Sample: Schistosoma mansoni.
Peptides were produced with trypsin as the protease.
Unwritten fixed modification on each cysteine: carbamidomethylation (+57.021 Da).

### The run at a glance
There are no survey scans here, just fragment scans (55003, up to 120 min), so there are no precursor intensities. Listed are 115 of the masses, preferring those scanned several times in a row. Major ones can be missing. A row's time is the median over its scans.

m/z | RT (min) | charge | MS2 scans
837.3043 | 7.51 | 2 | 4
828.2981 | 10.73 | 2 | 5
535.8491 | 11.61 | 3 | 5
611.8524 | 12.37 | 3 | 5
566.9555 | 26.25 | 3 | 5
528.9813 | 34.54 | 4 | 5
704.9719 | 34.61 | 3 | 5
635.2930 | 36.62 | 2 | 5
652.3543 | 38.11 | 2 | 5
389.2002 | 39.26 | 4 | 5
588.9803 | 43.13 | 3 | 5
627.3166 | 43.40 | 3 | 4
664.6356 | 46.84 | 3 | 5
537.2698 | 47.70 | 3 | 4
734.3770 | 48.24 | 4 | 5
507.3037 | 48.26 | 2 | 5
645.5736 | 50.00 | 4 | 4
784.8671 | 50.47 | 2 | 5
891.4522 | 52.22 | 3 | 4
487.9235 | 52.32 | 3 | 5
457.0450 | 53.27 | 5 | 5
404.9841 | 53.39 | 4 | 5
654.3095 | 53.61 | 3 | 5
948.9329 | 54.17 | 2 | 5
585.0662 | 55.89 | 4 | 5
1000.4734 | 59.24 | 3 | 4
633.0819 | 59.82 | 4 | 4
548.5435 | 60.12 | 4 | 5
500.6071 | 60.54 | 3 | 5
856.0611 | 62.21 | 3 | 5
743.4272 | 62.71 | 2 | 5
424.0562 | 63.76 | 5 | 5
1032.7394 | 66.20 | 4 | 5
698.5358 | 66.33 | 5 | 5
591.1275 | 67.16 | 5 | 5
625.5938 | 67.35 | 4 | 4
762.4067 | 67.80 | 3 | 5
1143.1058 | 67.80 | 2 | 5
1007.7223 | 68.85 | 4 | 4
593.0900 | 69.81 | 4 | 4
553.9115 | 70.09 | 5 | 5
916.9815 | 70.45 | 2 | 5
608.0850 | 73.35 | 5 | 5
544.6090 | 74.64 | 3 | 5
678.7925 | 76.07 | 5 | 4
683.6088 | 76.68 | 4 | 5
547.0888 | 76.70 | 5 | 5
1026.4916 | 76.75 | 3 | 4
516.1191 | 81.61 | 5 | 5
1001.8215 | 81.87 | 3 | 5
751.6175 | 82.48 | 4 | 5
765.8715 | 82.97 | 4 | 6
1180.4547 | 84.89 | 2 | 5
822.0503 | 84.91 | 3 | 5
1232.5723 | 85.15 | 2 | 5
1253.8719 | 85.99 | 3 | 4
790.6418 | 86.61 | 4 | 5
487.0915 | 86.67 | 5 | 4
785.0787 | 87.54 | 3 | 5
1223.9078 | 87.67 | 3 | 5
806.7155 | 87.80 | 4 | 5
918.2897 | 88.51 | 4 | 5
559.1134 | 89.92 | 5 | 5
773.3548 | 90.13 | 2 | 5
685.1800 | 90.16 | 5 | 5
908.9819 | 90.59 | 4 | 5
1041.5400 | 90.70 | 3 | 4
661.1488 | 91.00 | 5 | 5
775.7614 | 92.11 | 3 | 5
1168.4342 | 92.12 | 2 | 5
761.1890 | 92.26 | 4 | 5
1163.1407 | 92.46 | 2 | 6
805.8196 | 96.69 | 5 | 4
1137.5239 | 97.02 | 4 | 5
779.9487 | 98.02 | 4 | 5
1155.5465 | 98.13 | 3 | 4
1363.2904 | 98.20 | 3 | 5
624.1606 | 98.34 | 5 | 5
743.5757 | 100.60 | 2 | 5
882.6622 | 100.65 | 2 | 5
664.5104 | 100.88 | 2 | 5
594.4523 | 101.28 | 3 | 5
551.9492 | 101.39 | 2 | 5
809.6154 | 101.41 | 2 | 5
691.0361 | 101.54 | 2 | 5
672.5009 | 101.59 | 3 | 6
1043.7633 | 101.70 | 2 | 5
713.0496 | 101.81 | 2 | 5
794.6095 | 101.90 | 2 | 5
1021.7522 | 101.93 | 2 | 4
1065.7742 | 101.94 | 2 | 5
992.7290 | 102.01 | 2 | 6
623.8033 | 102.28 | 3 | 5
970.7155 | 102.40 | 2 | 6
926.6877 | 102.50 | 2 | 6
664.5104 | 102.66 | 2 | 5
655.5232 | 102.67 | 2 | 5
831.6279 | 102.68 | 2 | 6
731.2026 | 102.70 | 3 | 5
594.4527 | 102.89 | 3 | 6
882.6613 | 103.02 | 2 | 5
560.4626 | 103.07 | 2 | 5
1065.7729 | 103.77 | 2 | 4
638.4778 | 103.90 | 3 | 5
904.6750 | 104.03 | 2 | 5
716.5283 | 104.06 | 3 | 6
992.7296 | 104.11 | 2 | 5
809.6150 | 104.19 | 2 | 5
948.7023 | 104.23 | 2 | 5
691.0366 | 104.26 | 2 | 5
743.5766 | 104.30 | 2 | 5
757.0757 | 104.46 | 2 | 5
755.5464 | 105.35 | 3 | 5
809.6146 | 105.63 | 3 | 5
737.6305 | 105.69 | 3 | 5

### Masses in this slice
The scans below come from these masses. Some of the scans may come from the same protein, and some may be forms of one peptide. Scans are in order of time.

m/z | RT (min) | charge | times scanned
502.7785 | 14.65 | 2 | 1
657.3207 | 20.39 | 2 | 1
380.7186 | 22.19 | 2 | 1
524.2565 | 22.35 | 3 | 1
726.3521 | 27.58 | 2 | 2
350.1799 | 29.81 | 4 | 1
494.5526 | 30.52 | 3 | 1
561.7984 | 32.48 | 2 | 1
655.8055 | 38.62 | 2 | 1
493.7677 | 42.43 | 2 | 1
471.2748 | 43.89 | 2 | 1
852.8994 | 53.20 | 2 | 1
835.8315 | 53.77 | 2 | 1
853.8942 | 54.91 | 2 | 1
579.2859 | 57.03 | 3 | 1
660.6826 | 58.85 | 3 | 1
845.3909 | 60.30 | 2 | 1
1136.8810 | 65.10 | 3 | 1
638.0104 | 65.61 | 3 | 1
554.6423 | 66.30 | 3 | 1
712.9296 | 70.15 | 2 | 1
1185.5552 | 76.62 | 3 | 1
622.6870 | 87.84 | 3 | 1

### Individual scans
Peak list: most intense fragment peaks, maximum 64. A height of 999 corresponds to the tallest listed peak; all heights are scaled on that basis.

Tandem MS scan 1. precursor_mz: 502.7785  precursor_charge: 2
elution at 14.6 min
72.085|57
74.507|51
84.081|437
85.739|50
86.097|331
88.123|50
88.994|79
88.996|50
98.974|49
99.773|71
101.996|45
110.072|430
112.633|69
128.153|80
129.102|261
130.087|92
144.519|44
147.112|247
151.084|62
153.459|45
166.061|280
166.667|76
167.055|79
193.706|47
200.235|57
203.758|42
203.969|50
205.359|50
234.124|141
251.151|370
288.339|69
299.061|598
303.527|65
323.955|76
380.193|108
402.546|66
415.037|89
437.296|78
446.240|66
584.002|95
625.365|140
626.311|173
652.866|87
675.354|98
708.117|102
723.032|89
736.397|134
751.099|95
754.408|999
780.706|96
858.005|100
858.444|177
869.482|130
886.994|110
Matches:
#1 LHEHVEIK - 65%
#2 anything else - 35%
Protein: Putative nicotinic acetylcholine receptor alpha 9b subunit (A0A3Q0KMD6), if the peptide is right
Ion assignments: immonium K-NH3 (84.081) | immonium L/I (86.097) | immonium H (110.072) | y1-H2O (129.102) | y1-NH3 (130.087) | y1 (147.112) | b2 (251.151) | b3 (380.193) | y7^2+ (446.240) | y5 (625.365) | y6-H2O (736.397) | y6 (754.408) | b7 (858.444)

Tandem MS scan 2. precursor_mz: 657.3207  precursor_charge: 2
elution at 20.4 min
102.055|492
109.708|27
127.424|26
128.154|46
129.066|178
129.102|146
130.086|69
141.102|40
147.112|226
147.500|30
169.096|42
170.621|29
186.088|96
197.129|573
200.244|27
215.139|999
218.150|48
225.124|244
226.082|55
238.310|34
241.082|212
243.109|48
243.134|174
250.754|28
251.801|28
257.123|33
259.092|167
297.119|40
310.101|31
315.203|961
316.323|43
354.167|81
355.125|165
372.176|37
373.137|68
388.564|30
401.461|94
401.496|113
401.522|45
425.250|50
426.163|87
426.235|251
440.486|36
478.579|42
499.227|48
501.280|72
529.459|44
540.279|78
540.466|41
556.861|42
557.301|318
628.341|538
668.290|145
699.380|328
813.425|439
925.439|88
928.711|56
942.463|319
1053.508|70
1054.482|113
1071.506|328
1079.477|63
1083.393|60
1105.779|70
Matches:
#1 EIEENAANQPAK - 99%
Protein: DUF1681 domain-containing protein (G4V5L5)
Ion assignments: a1 (102.055) | y1-H2O (129.102) | y1-NH3 (130.086) | internal PA-CO (141.102) | y1 (147.112) | internal PA (169.096) | internal NA (186.088) | a2 (215.139) | y2 (218.150) | b2-H2O (225.124) | internal EE-H2O (241.082) | internal NQ (243.109) | b2 (243.134) | internal NAA (257.123) | internal EE (259.092) | y3 (315.203) | b3-H2O (354.167) | internal EEN-H2O (355.125) | b3 (372.176) | internal EEN (373.137) | y4-H2O (425.250) | y4-NH3 (426.235) | y5-NH3 (540.279) | y5 (557.301) | y6 (628.341) | b6-H2O (668.290) | y7 (699.380) | y8 (813.425) | y9-NH3 (925.439) | y9 (942.463) | y10-NH3 (1054.482) | y10 (1071.506)

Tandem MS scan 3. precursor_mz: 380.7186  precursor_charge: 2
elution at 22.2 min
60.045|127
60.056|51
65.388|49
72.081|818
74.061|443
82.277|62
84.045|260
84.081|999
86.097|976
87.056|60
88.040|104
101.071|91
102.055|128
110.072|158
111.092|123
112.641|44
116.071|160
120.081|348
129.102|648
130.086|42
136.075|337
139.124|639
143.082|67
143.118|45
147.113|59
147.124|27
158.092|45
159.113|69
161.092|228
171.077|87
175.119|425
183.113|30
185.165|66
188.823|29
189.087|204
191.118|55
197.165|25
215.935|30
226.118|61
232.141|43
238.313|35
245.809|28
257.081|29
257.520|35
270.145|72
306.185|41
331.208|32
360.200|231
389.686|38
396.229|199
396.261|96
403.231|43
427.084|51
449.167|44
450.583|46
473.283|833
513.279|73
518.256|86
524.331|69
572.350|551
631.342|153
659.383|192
Matches:
#1 TSVLQGR - 99%
Protein: XPG_I_2 domain-containing protein (A0A3Q0KCM9)
Ion assignments: immonium S (60.045) | immonium V (72.081) | a1 (74.061) | immonium Q-NH3 (84.045) | immonium L/I (86.097) | immonium Q (101.071) | y1-NH3 (158.092) | a2 (161.092) | b2-H2O (171.077) | y1 (175.119) | b2 (189.087) | y2 (232.141) | b3-H2O (270.145) | y3 (360.200) | y4 (473.283) | y5 (572.350) | y6 (659.383)

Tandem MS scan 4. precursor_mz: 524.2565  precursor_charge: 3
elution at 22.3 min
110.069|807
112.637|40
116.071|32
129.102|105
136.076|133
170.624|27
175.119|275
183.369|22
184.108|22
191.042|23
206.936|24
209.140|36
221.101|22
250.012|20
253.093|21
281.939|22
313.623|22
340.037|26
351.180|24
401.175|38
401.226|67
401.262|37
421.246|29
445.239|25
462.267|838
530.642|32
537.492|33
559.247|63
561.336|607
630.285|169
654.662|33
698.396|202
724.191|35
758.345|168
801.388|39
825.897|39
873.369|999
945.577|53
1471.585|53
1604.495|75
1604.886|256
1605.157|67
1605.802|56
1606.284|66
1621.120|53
Matches:
#1 DRDTAAAGDHVSSIR - 99%
Protein: XPG_I_2 domain-containing protein (A0A3Q0KCM9)
Ion assignments: immonium H (110.069) | y1 (175.119) | internal DH (253.093) | y4-NH3 (445.239) | y4 (462.267) | b5 (559.247) | y5 (561.336) | b6 (630.285) | y6 (698.396) | b8 (758.345) | b9 (873.369)

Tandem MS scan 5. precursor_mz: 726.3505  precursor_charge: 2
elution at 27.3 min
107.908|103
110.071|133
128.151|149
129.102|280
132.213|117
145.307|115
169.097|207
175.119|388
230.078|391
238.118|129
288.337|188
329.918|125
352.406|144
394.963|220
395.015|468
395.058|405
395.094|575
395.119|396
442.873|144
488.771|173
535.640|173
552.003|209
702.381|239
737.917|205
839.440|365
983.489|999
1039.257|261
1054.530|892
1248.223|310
Matches:
#1 DNPAAGSHDEVAIR - 90%
Protein: Ig-like domain-containing protein (A0A3Q0KL98)
Ion assignments: immonium H (110.071) | internal PA (169.097) | y1 (175.119) | b2 (230.078) | y6 (702.381) | y7 (839.440) | y9 (983.489) | y10 (1054.530)

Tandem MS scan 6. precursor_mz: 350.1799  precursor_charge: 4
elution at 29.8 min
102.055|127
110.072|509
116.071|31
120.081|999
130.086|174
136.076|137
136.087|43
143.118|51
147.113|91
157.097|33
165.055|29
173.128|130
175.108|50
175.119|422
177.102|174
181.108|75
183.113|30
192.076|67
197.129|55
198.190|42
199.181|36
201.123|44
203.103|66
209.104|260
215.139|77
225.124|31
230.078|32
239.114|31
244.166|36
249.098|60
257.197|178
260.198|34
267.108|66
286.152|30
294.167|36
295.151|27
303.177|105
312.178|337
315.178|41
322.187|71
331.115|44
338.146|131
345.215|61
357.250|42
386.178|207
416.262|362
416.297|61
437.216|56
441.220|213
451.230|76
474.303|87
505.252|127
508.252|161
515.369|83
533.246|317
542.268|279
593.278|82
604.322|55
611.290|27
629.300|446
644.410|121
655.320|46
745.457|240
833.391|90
Matches:
#1 LAHELGFSTEHR selected as M+1 - 99%
Protein: XPG_I_2 domain-containing protein (A0A3Q0KCM9)
Ion assignments: immonium E (102.055) | immonium H (110.072) | immonium F (120.081) | y1 (175.119) | internal AH-CO (181.108) | internal AH (209.104) | internal HE-CO (239.114) | internal HE-H2O (249.098) | internal HE (267.108) | y2-H2O (294.167) | y2-NH3 (295.151) | y2 (312.178) | b3 (322.187) | internal AHE (338.146) | internal HELG (437.216) | y3 (441.220) | b4 (451.230) | y4 (542.268) | y5-H2O (611.290) | y5 (629.300) | y7 (833.391)

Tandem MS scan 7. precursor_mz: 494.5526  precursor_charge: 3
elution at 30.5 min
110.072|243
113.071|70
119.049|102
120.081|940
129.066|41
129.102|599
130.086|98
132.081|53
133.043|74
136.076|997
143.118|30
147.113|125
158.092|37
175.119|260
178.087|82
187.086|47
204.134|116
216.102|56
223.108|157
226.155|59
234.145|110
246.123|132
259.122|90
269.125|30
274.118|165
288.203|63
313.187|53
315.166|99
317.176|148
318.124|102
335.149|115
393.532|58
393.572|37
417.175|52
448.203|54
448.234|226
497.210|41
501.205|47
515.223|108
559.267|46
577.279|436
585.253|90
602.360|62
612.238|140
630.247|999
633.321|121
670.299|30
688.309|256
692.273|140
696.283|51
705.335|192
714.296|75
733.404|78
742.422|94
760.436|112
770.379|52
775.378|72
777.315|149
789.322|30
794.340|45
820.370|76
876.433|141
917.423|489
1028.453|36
Matches:
#1 ERNDDFQEICR - 99%
Protein: phosphoinositide 5-phosphatase (A0A5K4F882)
Ion assignments: immonium F (120.081) | immonium C(cam) (133.043) | y1-NH3 (158.092) | y1 (175.119) | b2-NH3 (269.125) | y2-NH3 (318.124) | y2 (335.149) | y3 (448.234) | b4-H2O (497.210) | internal RNDD (501.205) | b4 (515.223) | y4-H2O (559.267) | y4 (577.279) | b5-H2O (612.238) | b5 (630.247) | y5-NH3 (688.309) | y5 (705.335) | b6 (777.315)

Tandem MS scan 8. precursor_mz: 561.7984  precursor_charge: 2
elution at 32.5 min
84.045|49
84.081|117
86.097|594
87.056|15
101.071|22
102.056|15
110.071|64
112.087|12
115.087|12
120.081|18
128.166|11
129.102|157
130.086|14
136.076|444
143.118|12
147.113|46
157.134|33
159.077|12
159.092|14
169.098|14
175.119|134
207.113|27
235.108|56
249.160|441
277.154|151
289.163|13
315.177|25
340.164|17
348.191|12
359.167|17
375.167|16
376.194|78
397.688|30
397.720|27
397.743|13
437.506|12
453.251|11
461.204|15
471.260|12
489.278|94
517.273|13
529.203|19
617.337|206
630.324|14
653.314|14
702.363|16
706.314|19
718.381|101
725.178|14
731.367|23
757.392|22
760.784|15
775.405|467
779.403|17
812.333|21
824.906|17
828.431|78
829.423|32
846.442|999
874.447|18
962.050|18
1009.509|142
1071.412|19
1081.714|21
Matches:
#1 IYAGTGALGSGR - 99%
Protein: phosphoinositide 5-phosphatase (A0A5K4F882)
Ion assignments: immonium L/I (86.097) | immonium R-NH3 (112.087) | immonium Y (136.076) | internal GT (159.077) | y1 (175.119) | internal YA-CO (207.113) | internal YA (235.108) | a2 (249.160) | b2 (277.154) | b3 (348.191) | y4-NH3 (359.167) | y4 (376.194) | y5 (489.278) | y7 (617.337) | y8 (718.381) | y9-H2O (757.392) | y9 (775.405) | y10-H2O (828.431) | y10-NH3 (829.423) | y10 (846.442) | y11 (1009.509)

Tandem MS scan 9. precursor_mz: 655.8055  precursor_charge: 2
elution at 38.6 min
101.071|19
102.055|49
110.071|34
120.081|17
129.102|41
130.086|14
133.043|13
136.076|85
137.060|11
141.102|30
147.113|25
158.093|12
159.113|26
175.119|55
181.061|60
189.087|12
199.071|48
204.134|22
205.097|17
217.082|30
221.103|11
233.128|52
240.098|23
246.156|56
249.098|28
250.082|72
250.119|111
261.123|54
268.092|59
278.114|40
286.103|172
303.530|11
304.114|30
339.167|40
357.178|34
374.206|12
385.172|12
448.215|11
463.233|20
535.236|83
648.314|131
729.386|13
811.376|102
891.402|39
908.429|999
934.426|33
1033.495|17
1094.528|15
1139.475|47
Matches:
#1 ESSVPYIACER - 99%
Protein: XPG_I_2 domain-containing protein (A0A3Q0KCM9)
Ion assignments: a1 (102.055) | immonium C(cam) (133.043) | immonium Y (136.076) | y1-NH3 (158.093) | y1 (175.119) | a2 (189.087) | b2-H2O (199.071) | b2 (217.082) | internal PY-CO (233.128) | internal PY (261.123) | b3-H2O (286.103) | b3 (304.114) | internal PYI (374.206) | b4-H2O (385.172) | y5 (648.314) | y6 (811.376) | y7-NH3 (891.402) | y7 (908.429) | y9 (1094.528)

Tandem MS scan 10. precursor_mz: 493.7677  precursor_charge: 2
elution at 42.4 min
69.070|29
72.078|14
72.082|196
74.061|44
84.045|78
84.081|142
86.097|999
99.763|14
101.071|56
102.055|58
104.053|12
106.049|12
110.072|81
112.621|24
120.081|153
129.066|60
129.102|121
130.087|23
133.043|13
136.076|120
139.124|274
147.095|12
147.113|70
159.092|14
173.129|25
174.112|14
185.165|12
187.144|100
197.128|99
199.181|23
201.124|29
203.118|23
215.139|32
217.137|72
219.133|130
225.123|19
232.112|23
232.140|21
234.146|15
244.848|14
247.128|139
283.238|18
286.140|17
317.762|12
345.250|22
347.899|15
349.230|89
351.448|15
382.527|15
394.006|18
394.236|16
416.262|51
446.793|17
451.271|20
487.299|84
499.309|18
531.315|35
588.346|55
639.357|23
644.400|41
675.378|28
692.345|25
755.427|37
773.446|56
Matches:
#1 (pyro)-QLSSTAQLR - 70%
#2 anything else - 30%
Protein: Ig-like domain-containing protein (A0A3Q0KL98), if the peptide is right
Ion assignments: immonium T (74.061) | a1 (84.045) | immonium L/I (86.097) | immonium Q (101.071) | a2 (197.128) | b2 (225.123) | y3 (416.262) | y4 (487.299) | y5 (588.346) | y6 (675.378)

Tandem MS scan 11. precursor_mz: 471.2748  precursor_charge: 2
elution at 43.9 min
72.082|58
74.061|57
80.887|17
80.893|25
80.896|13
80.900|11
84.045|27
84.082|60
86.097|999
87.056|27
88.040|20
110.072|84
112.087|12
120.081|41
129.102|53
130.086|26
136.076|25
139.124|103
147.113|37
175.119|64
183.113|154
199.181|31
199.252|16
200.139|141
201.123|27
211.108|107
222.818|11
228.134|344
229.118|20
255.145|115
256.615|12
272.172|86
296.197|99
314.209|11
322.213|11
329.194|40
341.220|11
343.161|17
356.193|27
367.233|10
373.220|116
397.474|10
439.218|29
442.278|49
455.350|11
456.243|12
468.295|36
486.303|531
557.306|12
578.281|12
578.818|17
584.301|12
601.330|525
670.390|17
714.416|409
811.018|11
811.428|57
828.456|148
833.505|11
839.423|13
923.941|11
Matches:
#1 LNIDITPR - 99%
Protein: XPG_I_2 domain-containing protein (A0A3Q0KCM9)
Ion assignments: immonium T (74.061) | immonium L/I (86.097) | immonium N (87.056) | immonium D (88.040) | immonium R-NH3 (112.087) | y1 (175.119) | a2 (200.139) | internal ID-CO (201.123) | b2-NH3 (211.108) | b2 (228.134) | internal ID (229.118) | y2-NH3 (255.145) | y2 (272.172) | b3 (341.220) | internal NID (343.161) | y3-NH3 (356.193) | y3 (373.220) | b4-NH3 (439.218) | b4 (456.243) | y4-H2O (468.295) | y4 (486.303) | y5-NH3 (584.301) | y5 (601.330) | y6 (714.416) | y7-NH3 (811.428) | y7 (828.456)

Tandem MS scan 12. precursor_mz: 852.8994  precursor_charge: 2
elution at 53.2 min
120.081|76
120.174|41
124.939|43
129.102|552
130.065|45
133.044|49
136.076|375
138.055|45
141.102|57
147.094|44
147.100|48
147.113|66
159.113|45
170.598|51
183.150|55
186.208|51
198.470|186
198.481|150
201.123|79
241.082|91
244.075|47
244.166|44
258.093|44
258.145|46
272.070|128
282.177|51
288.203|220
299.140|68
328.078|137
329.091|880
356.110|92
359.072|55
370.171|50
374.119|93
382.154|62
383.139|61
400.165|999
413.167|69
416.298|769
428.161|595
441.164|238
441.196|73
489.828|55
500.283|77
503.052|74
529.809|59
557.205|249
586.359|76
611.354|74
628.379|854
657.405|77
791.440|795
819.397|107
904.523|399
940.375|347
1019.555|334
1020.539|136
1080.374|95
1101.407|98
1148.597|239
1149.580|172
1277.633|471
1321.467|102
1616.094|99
Matches:
#1 CQ(-nh3)GVEEDIYPDLRK - 75%
#2 anything else - 25%
Protein: phosphoinositide 5-phosphatase (A0A5K4F882), if the peptide is right
Ion assignments: y1-H2O (129.102) | a1 (133.044) | immonium Y (136.076) | y1 (147.113) | a2 (244.075) | b2 (272.070) | b3 (329.091) | internal EED-H2O (356.110) | internal EED (374.119) | a4 (400.165) | y3 (416.298) | b4 (428.161) | b5 (557.205) | y5-NH3 (611.354) | y5 (628.379) | y6 (791.440) | y7 (904.523) | y8 (1019.555) | y9 (1148.597) | y10 (1277.633)

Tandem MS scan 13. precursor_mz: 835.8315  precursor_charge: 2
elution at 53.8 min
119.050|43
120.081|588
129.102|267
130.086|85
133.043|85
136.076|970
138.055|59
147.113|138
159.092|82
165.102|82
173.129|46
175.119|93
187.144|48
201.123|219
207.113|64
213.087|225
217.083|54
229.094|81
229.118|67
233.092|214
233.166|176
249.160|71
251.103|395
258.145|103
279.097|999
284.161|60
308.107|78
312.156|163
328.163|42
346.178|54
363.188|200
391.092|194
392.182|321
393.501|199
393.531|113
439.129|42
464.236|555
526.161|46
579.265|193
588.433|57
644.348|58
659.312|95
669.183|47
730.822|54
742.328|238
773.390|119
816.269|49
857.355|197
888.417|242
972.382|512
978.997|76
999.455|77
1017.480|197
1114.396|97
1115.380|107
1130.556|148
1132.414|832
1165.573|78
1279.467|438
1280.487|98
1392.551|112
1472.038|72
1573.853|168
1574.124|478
Matches:
#1 YDLFCDDYDTSEK - 99%
Protein: phosphoinositide 5-phosphatase (A0A5K4F882)
Ion assignments: immonium F (120.081) | y1-H2O (129.102) | y1-NH3 (130.086) | immonium C(cam) (133.043) | immonium Y (136.076) | y1 (147.113) | internal DL-CO (201.123) | internal DT (217.083) | internal DL (229.118) | a2 (251.103) | y2-H2O (258.145) | b2 (279.097) | internal FC (308.107) | y3 (363.188) | internal CDD (391.092) | b3 (392.182) | y4 (464.236) | y5 (579.265) | y6 (742.328) | y7 (857.355) | y8 (972.382) | y9-H2O (1114.396) | y9-NH3 (1115.380) | y9 (1132.414) | y10 (1279.467) | y11 (1392.551)

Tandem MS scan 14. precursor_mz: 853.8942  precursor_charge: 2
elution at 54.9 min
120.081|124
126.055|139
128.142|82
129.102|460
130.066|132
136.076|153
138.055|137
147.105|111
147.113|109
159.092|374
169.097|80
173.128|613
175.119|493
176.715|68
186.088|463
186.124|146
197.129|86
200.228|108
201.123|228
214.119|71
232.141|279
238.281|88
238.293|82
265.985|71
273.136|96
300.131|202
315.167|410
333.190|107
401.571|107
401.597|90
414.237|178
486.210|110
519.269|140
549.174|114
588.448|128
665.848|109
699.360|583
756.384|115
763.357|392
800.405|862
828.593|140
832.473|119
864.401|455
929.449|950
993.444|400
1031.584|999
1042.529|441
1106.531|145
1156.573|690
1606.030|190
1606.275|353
Matches:
#1 ANNWNLETPM(ox)WTGR selected as M+1 - 70%
#2 ANNWNLETP(ox)MWTGR selected as M+1 - 25%
The fragments leave the site open.
Protein: DUF1681 domain-containing protein (G4V5L5)
Ion assignments under the best match: immonium W (159.092) | y1 (175.119) | b2 (186.088) | y2 (232.141) | b3 (300.131) | y3 (333.190) | b4 (486.210) | y4 (519.269) | y6-CH4SO (699.360) | y6 (763.357) | y7-CH4SO (800.405) | y7 (864.401) | y8-CH4SO (929.449) | y8 (993.444) | y9-CH4SO (1042.529) | y9 (1106.531) | y10-CH4SO (1156.573)

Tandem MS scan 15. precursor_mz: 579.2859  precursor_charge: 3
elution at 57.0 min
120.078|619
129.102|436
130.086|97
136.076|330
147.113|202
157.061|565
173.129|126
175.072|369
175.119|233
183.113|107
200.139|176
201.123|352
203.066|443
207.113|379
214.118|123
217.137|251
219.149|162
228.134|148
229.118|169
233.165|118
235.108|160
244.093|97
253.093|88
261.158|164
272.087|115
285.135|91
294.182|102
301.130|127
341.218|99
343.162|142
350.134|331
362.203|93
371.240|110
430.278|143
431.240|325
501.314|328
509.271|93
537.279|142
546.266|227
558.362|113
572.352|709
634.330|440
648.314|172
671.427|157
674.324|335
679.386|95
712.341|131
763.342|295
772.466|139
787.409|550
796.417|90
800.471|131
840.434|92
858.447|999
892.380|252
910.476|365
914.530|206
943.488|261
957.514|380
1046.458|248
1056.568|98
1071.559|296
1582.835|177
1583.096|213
Matches:
#1 SDSFDLNVAIQDHFK - 90%
Protein: DUF1681 domain-containing protein (G4V5L5)
Ion assignments: y1-H2O (129.102) | y1-NH3 (130.086) | y1 (147.113) | a2 (175.072) | b2 (203.066) | b3-H2O (272.087) | y2 (294.182) | internal DLN (343.162) | internal DSF (350.134) | y3 (431.240) | y4 (546.266) | y5 (674.324) | y6 (787.409) | y7-H2O (840.434) | y7 (858.447) | y8 (957.514) | y9 (1071.559)
Likely co-fragmented peptide: HYYLADEATVAAAIAR [z=3] - y1 (175.119) | b2 (301.130) | y4 (430.278) | y5 (501.314) | y6 (572.352) | b5 (648.314) | b6 (763.342) | y8 (772.466) | b7 (892.380)

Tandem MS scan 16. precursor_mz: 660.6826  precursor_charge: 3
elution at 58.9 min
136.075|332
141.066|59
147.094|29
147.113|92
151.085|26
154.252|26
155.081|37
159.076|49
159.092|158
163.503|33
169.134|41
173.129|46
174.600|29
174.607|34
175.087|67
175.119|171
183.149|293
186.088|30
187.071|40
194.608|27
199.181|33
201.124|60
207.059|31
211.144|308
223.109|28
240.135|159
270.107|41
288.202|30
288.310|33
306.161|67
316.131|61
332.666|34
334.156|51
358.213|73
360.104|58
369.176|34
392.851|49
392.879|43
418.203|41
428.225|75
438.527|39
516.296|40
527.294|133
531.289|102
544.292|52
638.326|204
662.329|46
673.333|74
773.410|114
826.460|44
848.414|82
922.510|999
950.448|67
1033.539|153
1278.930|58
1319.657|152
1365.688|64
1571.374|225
Matches:
#1 GTVPLFWEQPGLQVGSHK - 90%
Protein: phosphoinositide 5-phosphatase (A0A5K4F882)
Ion assignments: b2-H2O (141.066) | y1 (147.113) | b2 (159.076) | immonium W (159.092) | b3-H2O (240.135) | internal PLF (358.213) | y4 (428.225) | y5 (527.294) | internal PLFW (544.292) | y6-NH3 (638.326) | internal PLFWE (673.333) | y9 (922.510) | y10-NH3 (1033.539) | y12 (1365.688)

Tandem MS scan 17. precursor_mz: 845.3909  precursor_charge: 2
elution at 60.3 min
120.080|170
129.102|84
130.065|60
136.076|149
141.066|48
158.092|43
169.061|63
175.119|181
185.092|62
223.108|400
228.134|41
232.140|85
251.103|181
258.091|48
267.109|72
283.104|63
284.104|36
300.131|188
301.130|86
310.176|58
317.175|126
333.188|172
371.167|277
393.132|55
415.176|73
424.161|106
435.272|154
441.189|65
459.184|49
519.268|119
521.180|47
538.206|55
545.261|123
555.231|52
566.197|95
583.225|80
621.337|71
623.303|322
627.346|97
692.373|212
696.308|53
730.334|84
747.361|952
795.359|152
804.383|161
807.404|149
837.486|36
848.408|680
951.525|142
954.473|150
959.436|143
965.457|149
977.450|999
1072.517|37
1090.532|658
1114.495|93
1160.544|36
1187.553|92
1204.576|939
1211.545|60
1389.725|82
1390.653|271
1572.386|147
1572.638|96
Matches:
#1 ANNWNLETPMWTGR - 99%
Protein: DUF1681 domain-containing protein (G4V5L5)
Ion assignments: a2 (158.092) | b2-NH3 (169.061) | y1 (175.119) | internal NL (228.134) | y2 (232.140) | b3-NH3 (283.104) | b3 (300.131) | internal NW (301.130) | y3 (333.188) | internal NNW (415.176) | y4 (519.268) | b5-NH3 (583.225) | b6-NH3 (696.308) | y6-NH3 (730.334) | y6 (747.361) | y7 (848.408) | y8-H2O (959.436) | y8 (977.450) | y9-H2O (1072.517) | y9 (1090.532) | y10-NH3 (1187.553) | y10 (1204.576) | y11 (1390.653)
Likely co-fragmented peptide: LIRDEPINVGLSDEHNPDYGKVTTESEPCFDAADFIR [z=5] - y3 (435.272) | y5 (621.337) | b5 (627.346) | y6 (692.373) | y7 (807.404) | b7 (837.486) | b8 (951.525) | y8 (954.473) | y9 (1114.495) | y10 (1211.545)

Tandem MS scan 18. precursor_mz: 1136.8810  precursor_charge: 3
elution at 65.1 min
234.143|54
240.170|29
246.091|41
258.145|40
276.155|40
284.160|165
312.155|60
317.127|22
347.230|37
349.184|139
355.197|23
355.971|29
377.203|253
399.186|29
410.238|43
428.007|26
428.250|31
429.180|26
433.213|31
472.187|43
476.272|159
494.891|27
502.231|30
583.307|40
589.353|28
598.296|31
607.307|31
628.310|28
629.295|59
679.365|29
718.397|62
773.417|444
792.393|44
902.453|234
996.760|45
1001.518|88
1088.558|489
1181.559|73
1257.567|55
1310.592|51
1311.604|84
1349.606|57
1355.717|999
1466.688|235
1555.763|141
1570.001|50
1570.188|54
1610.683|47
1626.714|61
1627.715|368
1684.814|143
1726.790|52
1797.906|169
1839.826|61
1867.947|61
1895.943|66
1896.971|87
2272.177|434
Matches:
#1 LEDKNSGQLYAECPVDSFPGISVEPVIDSSR - 60%
#2 anything else - 40%
Protein: DUF1681 domain-containing protein (G4V5L5), if the peptide is right
Ion assignments: internal GIS (258.145) | internal PVD (312.155) | y3 (349.184) | internal PGIS (355.197) | internal PVDS (399.186) | internal CPVD (472.187) | internal PGISVE (583.307) | y7 (773.417) | y8 (902.453) | y9 (1001.518) | y10 (1088.558) | y13 (1355.717)
Likely co-fragmented peptide: LVNTLQADADRLEDELVTEK [z=2] - y2 (276.155) | y3 (377.203) | b4 (428.250) | y4 (476.272) | y5 (589.353) | y6 (718.397)

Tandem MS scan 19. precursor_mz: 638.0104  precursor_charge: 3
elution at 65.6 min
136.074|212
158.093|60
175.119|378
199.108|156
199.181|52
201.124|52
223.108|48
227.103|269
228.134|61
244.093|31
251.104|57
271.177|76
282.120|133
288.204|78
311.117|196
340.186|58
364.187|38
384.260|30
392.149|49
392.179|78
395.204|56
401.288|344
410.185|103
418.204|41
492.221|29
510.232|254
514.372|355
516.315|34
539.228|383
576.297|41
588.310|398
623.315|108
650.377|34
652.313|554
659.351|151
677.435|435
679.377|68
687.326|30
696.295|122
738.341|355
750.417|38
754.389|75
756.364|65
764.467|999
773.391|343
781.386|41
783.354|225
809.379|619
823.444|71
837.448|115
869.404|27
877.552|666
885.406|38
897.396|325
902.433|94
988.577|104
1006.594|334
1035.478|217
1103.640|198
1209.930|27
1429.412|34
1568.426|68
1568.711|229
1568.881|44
Matches:
#1 SGHLDIDAPELSYIIIR - 99%
Protein: ER membrane protein complex subunit 1 (A0A3Q0KBM3)
Ion assignments: immonium Y (136.074) | y1-NH3 (158.093) | y1 (175.119) | internal PE-CO (199.108) | internal LS (201.124) | internal SY-CO (223.108) | internal PE (227.103) | internal SY (251.104) | y2-NH3 (271.177) | b3 (282.120) | y2 (288.204) | internal PEL (340.186) | internal LSY (364.187) | y3-NH3 (384.260) | b4 (395.204) | y3 (401.288) | b5-H2O (492.221) | b5 (510.232) | y4 (514.372) | b6 (623.315) | y5 (677.435) | b7 (738.341) | y13-H2O^2+ (750.417) | y6 (764.467) | a8 (781.386) | b8 (809.379) | y7 (877.552) | y8-H2O (988.577) | y8 (1006.594) | b10 (1035.478) | y9 (1103.640)

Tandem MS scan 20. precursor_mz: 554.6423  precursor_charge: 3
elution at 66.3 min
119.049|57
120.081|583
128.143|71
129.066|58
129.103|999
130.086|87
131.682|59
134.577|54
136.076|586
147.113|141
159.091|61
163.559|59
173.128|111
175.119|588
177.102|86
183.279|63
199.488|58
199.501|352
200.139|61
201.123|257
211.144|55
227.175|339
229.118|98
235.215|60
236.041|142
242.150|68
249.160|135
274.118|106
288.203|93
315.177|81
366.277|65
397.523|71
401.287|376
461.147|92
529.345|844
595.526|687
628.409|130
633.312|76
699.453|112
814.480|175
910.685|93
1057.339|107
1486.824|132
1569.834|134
Matches:
#1 LLLYTEDDAVQLIR - 99%
Protein: ER membrane protein complex subunit 1 (A0A3Q0KBM3)
Ion assignments: immonium Y (136.076) | y1 (175.119) | b2 (227.175) | y2 (288.203) | y3 (401.287) | y4 (529.345) | y5 (628.409) | y6 (699.453) | y7 (814.480)

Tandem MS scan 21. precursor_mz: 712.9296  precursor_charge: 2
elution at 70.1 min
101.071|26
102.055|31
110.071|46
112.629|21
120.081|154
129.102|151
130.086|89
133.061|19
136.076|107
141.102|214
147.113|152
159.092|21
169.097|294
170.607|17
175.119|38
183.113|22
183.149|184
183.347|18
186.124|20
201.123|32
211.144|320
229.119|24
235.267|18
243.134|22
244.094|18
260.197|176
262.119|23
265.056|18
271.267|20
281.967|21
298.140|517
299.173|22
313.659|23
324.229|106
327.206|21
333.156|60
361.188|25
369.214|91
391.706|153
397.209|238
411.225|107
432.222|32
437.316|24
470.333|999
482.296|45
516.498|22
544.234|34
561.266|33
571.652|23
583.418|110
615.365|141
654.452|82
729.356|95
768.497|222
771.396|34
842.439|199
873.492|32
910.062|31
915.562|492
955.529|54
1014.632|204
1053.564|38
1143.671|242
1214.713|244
Matches:
#1 IPAEVFNALPLIK - 99%
Protein: phosphoinositide 5-phosphatase (A0A5K4F882)
Ion assignments: immonium E (102.055) | immonium F (120.081) | y1-H2O (129.102) | y1-NH3 (130.086) | internal PA-CO (141.102) | y1 (147.113) | internal PA (169.097) | a2 (183.149) | internal EV-CO (201.123) | b2 (211.144) | internal EV (229.119) | y2 (260.197) | internal FN (262.119) | internal PAE (298.140) | internal NAL (299.173) | internal LPL (324.229) | internal FNA (333.156) | internal VFN (361.188) | internal PAEV (397.209) | b4 (411.225) | internal VFNA (432.222) | y4 (470.333) | y5 (583.418) | y6 (654.452) | y7 (768.497) | b7 (771.396) | b8 (842.439) | y8 (915.562) | b9 (955.529) | y9 (1014.632) | y10 (1143.671) | y11 (1214.713)

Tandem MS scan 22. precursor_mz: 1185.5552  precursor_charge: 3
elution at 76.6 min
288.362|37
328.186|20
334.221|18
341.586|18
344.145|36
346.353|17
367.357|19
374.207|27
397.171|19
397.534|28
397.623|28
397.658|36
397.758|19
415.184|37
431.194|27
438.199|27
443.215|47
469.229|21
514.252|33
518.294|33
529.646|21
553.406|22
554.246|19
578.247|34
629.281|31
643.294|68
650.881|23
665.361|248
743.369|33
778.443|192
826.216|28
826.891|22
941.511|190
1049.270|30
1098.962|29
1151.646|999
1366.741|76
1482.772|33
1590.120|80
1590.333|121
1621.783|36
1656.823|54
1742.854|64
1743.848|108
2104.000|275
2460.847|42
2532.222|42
Matches:
#1 ADLDVEVYPSTCTPTYSSSDSQPLYIFTIER - 90%
Protein: ER membrane protein complex subunit 1 (A0A3Q0KBM3)
Ion assignments: internal LDV (328.186) | internal DLD (344.145) | internal PLY (374.207) | b4-H2O (397.171) | b4 (415.184) | internal DLDV (443.215) | b5 (514.252) | y4 (518.294) | b6 (643.294) | y5 (665.361) | y6 (778.443) | y7 (941.511) | y9 (1151.646) | y11 (1366.741) | y15 (1742.854) | y15 M+1 (1743.848) | y18 (2104.000)

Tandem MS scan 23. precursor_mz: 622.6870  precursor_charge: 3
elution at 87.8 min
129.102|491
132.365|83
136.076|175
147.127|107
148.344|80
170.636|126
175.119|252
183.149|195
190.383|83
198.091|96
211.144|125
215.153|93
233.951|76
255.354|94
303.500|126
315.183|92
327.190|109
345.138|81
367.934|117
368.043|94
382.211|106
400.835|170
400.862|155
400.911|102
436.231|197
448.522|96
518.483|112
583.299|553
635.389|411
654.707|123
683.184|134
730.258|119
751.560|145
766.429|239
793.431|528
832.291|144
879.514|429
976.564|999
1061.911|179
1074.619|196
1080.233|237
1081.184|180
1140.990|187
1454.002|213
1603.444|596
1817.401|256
Matches:
#1 NLAHFPLPPIMSLLFR - 99%
Protein: ER membrane protein complex subunit 1 (A0A3Q0KBM3)
Ion assignments: y1 (175.119) | b4 (436.231) | b5 (583.299) | y5 (635.389) | y6 (766.429) | b7 (793.431) | y7 (879.514) | y8 (976.564)

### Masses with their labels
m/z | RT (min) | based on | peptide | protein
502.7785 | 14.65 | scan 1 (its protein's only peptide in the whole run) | LHEHVEIK (uncertain) | Putative nicotinic acetylcholine receptor alpha 9b subunit (A0A3Q0KMD6), if the peptide is right (rests on one peptide)
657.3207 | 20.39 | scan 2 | EIEENAANQPAK | DUF1681 domain-containing protein (G4V5L5)
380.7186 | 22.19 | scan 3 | TSVLQGR | XPG_I_2 domain-containing protein (A0A3Q0KCM9)
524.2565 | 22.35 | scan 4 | DRDTAAAGDHVSSIR | XPG_I_2 domain-containing protein (A0A3Q0KCM9)
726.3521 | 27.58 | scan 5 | DNPAAGSHDEVAIR | Ig-like domain-containing protein (A0A3Q0KL98)
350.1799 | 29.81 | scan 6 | LAHELGFSTEHR selected as M+1 | XPG_I_2 domain-containing protein (A0A3Q0KCM9)
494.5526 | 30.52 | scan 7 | ERNDDFQEICR | phosphoinositide 5-phosphatase (A0A5K4F882)
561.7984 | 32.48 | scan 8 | IYAGTGALGSGR | phosphoinositide 5-phosphatase (A0A5K4F882)
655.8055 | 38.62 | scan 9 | ESSVPYIACER | XPG_I_2 domain-containing protein (A0A3Q0KCM9)
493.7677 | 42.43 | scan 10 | (pyro)-QLSSTAQLR (uncertain) | Ig-like domain-containing protein (A0A3Q0KL98), if the peptide is right
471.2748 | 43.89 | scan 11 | LNIDITPR | XPG_I_2 domain-containing protein (A0A3Q0KCM9)
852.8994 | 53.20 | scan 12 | CQ(-nh3)GVEEDIYPDLRK (uncertain) | phosphoinositide 5-phosphatase (A0A5K4F882), if the peptide is right
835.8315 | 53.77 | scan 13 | YDLFCDDYDTSEK | phosphoinositide 5-phosphatase (A0A5K4F882)
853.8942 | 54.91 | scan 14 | ANNWNLETPM(ox)WTGR selected as M+1 (site uncertain) | DUF1681 domain-containing protein (G4V5L5)
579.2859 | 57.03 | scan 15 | SDSFDLNVAIQDHFK | DUF1681 domain-containing protein (G4V5L5)
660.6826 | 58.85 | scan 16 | GTVPLFWEQPGLQVGSHK | phosphoinositide 5-phosphatase (A0A5K4F882)
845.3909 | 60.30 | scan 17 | ANNWNLETPMWTGR | DUF1681 domain-containing protein (G4V5L5)
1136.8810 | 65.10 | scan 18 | LEDKNSGQLYAECPVDSFPGISVEPVIDSSR (uncertain) | DUF1681 domain-containing protein (G4V5L5), if the peptide is right
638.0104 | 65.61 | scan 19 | SGHLDIDAPELSYIIIR | ER membrane protein complex subunit 1 (A0A3Q0KBM3)
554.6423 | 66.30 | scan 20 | LLLYTEDDAVQLIR | ER membrane protein complex subunit 1 (A0A3Q0KBM3)
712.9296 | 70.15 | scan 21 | IPAEVFNALPLIK | phosphoinositide 5-phosphatase (A0A5K4F882)
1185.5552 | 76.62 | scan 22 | ADLDVEVYPSTCTPTYSSSDSQPLYIFTIER | ER membrane protein complex subunit 1 (A0A3Q0KBM3)
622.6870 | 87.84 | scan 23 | NLAHFPLPPIMSLLFR | ER membrane protein complex subunit 1 (A0A3Q0KBM3)

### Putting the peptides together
- Scans 2, 14, 15 and 17: 3 peptides of DUF1681 domain-containing protein (G4V5L5). These scans cover residues 29-42, 110-124 and 134-145 of its 253 residues. Scan 18 may belong here too.
- Scans 3, 4, 6, 9 and 11: 5 peptides of XPG_I_2 domain-containing protein (A0A3Q0KCM9). These scans cover residues 116-123, 135-145, 259-265, 324-335 and 566-580 of its 722 residues.
- Scans 7, 8, 13, 16 and 21: 5 peptides of phosphoinositide 5-phosphatase (A0A5K4F882). These scans cover residues 279-296, 470-481, 739-749, 826-838 and 1062-1074 of its 1357 residues. Scan 12 may belong here too.
- Scans 19, 20, 22 and 23: 4 peptides of ER membrane protein complex subunit 1 (A0A3Q0KBM3). These scans cover residues 194-210, 408-421, 650-665 and 724-754 of its 1137 residues.